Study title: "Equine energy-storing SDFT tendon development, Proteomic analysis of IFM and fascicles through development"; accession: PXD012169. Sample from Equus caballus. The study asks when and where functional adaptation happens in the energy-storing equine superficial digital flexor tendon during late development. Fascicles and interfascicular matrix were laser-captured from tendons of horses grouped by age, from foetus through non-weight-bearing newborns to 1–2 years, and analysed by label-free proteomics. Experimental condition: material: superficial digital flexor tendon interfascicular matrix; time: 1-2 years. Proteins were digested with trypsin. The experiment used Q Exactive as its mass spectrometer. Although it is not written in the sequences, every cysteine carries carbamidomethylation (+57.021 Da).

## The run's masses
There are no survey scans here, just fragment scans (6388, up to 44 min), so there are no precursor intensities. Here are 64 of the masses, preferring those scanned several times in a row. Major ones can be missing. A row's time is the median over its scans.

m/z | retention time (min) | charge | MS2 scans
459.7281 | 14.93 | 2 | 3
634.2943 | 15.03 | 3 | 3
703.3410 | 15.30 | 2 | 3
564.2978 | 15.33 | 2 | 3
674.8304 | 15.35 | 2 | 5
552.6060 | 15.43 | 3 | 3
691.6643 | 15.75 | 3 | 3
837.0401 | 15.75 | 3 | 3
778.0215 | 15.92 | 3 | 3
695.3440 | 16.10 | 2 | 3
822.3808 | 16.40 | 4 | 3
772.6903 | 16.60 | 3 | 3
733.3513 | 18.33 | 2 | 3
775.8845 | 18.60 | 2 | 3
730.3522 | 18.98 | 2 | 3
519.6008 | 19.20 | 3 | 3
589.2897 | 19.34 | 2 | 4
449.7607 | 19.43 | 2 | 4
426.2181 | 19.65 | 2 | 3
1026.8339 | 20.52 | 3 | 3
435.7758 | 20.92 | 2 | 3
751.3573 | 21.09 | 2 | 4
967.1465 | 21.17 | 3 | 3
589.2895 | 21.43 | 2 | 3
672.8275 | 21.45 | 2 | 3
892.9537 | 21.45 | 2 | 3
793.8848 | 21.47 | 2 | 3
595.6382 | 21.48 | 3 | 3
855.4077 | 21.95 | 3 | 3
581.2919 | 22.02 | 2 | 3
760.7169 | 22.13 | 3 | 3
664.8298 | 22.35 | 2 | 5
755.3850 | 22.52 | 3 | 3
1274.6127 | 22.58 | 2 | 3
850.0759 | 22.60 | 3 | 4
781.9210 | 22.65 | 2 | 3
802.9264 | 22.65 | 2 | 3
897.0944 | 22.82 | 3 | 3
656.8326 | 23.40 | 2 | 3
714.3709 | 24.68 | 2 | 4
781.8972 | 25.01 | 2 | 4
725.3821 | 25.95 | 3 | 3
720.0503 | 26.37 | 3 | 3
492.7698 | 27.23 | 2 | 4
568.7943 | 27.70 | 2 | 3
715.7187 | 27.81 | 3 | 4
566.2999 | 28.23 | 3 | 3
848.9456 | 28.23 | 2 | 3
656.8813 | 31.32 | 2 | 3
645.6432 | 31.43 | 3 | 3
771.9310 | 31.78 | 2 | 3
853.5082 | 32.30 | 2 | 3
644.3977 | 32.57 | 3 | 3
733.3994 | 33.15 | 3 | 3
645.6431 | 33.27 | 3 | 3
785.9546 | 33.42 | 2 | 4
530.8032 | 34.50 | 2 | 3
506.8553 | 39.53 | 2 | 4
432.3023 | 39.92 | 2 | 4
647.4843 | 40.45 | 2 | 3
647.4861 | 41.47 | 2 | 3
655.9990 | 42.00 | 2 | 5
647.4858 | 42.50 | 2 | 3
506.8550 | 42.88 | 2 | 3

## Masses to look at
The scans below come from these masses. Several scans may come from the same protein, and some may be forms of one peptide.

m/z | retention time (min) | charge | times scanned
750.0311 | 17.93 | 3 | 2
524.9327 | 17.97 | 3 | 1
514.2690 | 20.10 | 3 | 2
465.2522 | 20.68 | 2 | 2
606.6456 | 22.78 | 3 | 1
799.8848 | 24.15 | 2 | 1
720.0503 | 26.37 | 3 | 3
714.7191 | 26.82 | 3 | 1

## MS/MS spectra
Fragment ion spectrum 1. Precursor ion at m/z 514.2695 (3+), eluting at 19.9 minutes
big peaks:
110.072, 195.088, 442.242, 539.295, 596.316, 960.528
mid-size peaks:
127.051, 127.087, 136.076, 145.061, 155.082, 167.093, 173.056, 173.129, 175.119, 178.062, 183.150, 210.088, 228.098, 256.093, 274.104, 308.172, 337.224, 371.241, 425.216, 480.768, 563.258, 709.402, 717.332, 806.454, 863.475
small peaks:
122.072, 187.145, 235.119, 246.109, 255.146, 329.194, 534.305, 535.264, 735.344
ID: DGTLGHPGPIGPP(ox)GPR, fair
Fragment ions:
110.072: Imm-H
442.242: y4
596.316: y6
960.528: y10
539.295: y5
195.088: internal GH
127.087: internal PG-CO
155.082: internal PG
167.093: internal GH-CO
806.454: y8
145.061: a2
863.475: y9
173.056: b2
308.172: internal LGH
717.332: b8-H2O
175.119: y1
256.093: b3-H2O
563.258: b6-H2O
274.104: b3
425.216: y4-NH3
480.768: y10²⁺
709.402: y7
255.146: y2-NH3
735.344: b8
329.194: y3
246.109: a3
235.119: internal HP

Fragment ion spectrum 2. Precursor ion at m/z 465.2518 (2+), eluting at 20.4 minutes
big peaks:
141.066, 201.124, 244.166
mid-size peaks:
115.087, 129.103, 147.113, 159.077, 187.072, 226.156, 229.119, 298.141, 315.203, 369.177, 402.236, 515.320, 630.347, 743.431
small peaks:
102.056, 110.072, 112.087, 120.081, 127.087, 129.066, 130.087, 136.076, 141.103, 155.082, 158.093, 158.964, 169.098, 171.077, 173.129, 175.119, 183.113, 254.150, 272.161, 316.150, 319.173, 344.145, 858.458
ID: ADIDLSAPK, firm
Fragment ions:
244.166: y2
201.124: internal LS
630.347: y6
159.077: a2
229.119: internal DI
187.072: b2
129.103: y1-H2O
147.113: y1
515.320: y5
226.156: y2-H2O
315.203: y3
298.141: internal DLS-H2O
402.236: y4
743.431: y7
130.087: y1-NH3
344.145: internal DID
169.098: internal AP
141.103: internal AP-CO
316.150: internal DLS
183.113: internal LS-H2O
858.458: y8
173.129: internal LS-CO
272.161: a3

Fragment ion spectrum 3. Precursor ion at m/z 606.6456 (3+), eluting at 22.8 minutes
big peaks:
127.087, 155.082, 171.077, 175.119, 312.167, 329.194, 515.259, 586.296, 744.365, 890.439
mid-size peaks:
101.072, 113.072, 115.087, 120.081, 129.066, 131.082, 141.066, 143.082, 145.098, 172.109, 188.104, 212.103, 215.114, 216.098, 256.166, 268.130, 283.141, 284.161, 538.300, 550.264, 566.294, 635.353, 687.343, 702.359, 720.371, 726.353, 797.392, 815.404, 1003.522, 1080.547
ID: GPP(ox)GPQGLP(ox)GLAGTAGEPGR, fair
Fragment ions:
329.194: y3
515.259: y5
127.087: a2
312.167: y3-NH3
586.296: y6
155.082: b2
744.365: y8
171.077: internal P(ox)G
890.439: b10
175.119: y1
726.353: y8-H2O
720.371: b8
815.404: y9
1003.522: b11
550.264: b6
797.392: y9-H2O
1080.547: y12-H2O
284.161: internal GLP(ox)
687.343: y7
143.082: internal P(ox)G-CO
283.141: internal GPQ
268.130: b3
101.072: Imm-Q
702.359: b8-H2O
215.114: y2-NH3
566.294: internal P(ox)GPQGL
129.066: internal AG

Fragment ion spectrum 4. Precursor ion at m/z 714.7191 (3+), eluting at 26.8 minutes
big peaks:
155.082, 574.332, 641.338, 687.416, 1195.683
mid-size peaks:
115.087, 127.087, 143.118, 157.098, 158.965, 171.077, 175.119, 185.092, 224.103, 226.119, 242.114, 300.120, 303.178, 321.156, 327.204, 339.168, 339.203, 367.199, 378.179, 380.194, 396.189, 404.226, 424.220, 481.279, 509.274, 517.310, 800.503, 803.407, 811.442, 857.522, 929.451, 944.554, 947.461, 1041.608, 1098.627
ID: GSPGPQGPP(ox)GVPGPSGLIGITGAR, tentative; else GSP(ox)GPQGPPGVPGPSGLIGITGAR, speculative
The site of the modification is ambiguous.
Fragment ions, assuming the first:
574.332: y6
687.416: y7
1195.683: y13
155.082: internal PG
857.522: y9
1098.627: y12
1041.608: y11
944.554: y10
175.119: y1
171.077: internal P(ox)G
242.114: b3
947.461: b11
127.087: internal PG-CO
380.194: internal PGPQ
404.226: y4
509.274: internal PGPSGL
224.103: b3-H2O
303.178: y3
929.451: b11-H2O
185.092: internal SP
517.310: y5
367.199: internal PP(ox)GV
157.098: internal GV
339.168: internal SPGP
378.179: b5-H2O
226.119: internal PQ
800.503: y8
424.220: internal P(ox)GVPG
396.189: b5

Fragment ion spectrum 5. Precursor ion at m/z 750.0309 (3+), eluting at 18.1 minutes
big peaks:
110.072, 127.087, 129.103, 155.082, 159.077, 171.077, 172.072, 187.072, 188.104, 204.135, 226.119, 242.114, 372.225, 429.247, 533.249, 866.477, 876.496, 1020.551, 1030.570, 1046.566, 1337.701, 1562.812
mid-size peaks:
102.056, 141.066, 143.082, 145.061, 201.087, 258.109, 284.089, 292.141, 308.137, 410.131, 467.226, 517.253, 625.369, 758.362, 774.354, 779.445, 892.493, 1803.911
ID: GENGSP(ox)GAPGAPGHP(ox)GPPGPVGPAGK, speculative; else GENGSP(ox)GAPGAP(ox)GHPGPPGPVGPAGK, speculative
The site of the modification is ambiguous.
Fragment ions, assuming the first:
171.077: internal P(ox)G
155.082: internal PG
1562.812: y18
429.247: y5
876.496: y10
1046.566: y12
110.072: Imm-H
242.114: internal P(ox)GA
187.072: b2
1337.701: y15
226.119: internal GAP
204.135: y2
372.225: y4
159.077: a2
127.087: internal PG-CO
129.103: y1-H2O
172.072: internal NG
517.253: internal PGAPGH
102.056: Imm-E
1803.911: y21
143.082: internal P(ox)G-CO
145.061: internal GS
625.369: y7
467.226: internal P(ox)GAPGA
284.089: b3-NH3
292.141: internal PGH
308.137: internal GHP(ox)
779.445: y9
258.109: internal GSP(ox)
201.087: internal SP(ox)

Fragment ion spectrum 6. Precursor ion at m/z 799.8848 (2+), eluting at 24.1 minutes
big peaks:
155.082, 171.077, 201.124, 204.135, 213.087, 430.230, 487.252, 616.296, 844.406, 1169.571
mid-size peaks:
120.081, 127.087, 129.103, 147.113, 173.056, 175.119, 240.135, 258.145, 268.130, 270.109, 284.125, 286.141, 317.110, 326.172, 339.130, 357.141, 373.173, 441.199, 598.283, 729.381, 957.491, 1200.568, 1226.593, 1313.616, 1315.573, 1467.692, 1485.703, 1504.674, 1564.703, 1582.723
ID: GDISGPDIDIEGPEGK, firm
Fragment ions:
487.252: y5
616.296: y6
204.135: y2
844.406: y8
213.087: internal PD
155.082: internal GP
201.124: internal IS
430.230: y4
270.109: internal GPD
127.087: internal GP-CO
441.199: internal PDID
729.381: y7
1226.593: y12
129.103: y1-H2O
268.130: b3-H2O
598.283: y6-H2O
286.141: b3
1313.616: y13
957.491: y9
357.141: internal SGPD
284.125: internal EGP
147.113: y1
173.056: b2
373.173: b4
326.172: internal PDI
258.145: a3

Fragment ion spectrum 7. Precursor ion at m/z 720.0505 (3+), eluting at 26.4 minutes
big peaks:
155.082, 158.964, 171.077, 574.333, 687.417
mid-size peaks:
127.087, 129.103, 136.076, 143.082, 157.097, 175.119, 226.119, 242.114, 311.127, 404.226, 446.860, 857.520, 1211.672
ID: GSPGPQGPP(ox)GVP(ox)GPSGLIGITGAR, speculative; else GSP(ox)GPQGPPGVP(ox)GPSGLIGITGAR, speculative
The site of the modification is ambiguous.
Fragment ions, assuming the first:
574.333: y6
687.417: y7
171.077: internal P(ox)G
155.082: internal PG
857.520: y9
127.087: internal PG-CO
175.119: y1
143.082: internal P(ox)G-CO
129.103: internal GV-CO
1211.672: y13
242.114: b3
157.097: internal GV
404.226: y4
226.119: internal PQ

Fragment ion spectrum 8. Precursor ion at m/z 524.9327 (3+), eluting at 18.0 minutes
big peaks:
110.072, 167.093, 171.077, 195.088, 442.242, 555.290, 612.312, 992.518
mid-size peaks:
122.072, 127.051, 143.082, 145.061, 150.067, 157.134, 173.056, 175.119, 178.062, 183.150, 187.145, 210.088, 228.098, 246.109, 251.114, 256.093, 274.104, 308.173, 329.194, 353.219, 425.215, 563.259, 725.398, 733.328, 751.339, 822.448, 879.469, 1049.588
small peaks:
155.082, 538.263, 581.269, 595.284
ID: DGTLGHP(ox)GPIGP(ox)P(ox)GPR, fair
Fragment ions:
992.518: y10
110.072: Imm-H
612.312: y6
442.242: y4
555.290: y5
195.088: internal GH
167.093: internal GH-CO
171.077: internal P(ox)G
143.082: internal P(ox)G-CO
173.056: b2
822.448: y8
733.328: b8-H2O
308.173: internal LGH
145.061: a2
274.104: b3
256.093: b3-H2O
879.469: y9
725.398: y7
329.194: y3
175.119: y1
251.114: internal HP(ox)
563.259: b6-H2O
246.109: a3
425.215: y4-NH3
751.339: b8
155.082: internal GP
538.263: y5-NH3
581.269: b6
595.284: y6-NH3

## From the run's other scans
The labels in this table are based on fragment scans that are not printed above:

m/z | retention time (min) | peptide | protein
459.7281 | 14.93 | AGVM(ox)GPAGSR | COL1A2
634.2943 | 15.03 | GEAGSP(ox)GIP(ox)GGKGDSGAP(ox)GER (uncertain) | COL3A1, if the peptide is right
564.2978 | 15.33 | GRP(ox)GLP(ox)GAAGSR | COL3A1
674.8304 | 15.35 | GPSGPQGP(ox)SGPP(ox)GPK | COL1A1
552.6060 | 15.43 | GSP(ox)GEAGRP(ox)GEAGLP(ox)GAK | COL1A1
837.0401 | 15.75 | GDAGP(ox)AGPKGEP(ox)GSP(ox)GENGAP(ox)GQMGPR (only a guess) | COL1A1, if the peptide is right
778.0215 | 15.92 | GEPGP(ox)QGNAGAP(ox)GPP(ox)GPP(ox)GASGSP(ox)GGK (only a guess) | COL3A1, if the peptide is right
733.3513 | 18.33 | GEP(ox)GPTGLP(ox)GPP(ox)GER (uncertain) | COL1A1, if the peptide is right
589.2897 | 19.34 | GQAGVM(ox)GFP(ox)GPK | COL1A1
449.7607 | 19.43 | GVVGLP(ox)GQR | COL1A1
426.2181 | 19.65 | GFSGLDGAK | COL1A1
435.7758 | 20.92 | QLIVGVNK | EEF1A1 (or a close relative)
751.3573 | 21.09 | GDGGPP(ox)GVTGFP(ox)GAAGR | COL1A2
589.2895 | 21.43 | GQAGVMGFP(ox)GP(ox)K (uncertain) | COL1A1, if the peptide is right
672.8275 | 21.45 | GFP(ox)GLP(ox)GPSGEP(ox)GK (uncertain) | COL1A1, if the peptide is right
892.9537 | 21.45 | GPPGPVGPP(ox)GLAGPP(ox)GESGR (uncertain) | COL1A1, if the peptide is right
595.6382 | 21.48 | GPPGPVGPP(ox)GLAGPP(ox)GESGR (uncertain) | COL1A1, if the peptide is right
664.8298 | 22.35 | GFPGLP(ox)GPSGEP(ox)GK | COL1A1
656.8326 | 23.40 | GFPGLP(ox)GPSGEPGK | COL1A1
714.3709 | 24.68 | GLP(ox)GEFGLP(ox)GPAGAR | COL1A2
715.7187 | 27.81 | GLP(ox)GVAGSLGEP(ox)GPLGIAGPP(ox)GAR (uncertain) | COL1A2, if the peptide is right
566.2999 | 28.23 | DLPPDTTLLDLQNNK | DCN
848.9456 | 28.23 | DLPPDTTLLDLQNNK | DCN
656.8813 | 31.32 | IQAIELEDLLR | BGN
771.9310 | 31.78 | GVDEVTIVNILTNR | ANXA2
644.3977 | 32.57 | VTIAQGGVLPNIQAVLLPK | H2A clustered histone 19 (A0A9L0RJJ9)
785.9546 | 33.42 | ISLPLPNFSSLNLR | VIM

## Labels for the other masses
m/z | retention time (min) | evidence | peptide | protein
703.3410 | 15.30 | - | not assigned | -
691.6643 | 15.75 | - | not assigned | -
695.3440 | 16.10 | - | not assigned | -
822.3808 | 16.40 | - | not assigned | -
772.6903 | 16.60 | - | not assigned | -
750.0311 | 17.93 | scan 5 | GENGSP(ox)GAPGAPGHP(ox)GPPGPVGPAGK (only a guess) | COL3A1, if the peptide is right
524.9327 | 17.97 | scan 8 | DGTLGHP(ox)GPIGP(ox)P(ox)GPR (uncertain) | COL3A1, if the peptide is right
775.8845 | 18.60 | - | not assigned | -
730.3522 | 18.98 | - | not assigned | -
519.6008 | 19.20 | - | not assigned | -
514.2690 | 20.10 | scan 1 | DGTLGHPGPIGPP(ox)GPR (uncertain) | COL3A1, if the peptide is right
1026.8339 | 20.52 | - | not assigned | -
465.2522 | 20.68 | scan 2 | ADIDLSAPK | AHNAK
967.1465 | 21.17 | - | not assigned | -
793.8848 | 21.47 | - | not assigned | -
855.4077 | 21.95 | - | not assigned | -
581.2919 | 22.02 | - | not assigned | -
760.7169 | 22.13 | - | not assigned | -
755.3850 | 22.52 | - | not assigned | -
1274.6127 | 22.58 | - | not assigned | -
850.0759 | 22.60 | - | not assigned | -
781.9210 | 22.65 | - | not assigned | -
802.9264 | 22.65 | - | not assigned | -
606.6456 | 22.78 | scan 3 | GPP(ox)GPQGLP(ox)GLAGTAGEPGR (uncertain) | COL3A1, if the peptide is right
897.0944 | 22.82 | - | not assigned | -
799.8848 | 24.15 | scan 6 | GDISGPDIDIEGPEGK | AHNAK
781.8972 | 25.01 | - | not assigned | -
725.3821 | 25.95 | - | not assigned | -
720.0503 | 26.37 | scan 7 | GSPGPQGPP(ox)GVP(ox)GPSGLIGITGAR (only a guess) | COL3A1, if the peptide is right
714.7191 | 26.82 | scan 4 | GSPGPQGPP(ox)GVPGPSGLIGITGAR (uncertain) | COL3A1, if the peptide is right
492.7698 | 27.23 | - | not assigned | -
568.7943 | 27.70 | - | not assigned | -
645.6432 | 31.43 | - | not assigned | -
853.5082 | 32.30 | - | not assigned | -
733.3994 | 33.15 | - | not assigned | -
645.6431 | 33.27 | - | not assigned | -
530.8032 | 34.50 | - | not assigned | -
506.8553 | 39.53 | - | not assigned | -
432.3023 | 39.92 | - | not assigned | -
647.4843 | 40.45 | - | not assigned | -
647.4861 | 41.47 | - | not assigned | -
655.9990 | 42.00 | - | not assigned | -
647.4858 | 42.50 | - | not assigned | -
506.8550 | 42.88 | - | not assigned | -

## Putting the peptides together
- Scans 2 and 6: 2 peptides of AHNAK nucleoprotein (AHNAK, A0A3Q2HJF2). These scans cover residues 2416-2431 and 3948-3956 of its 5885 residues.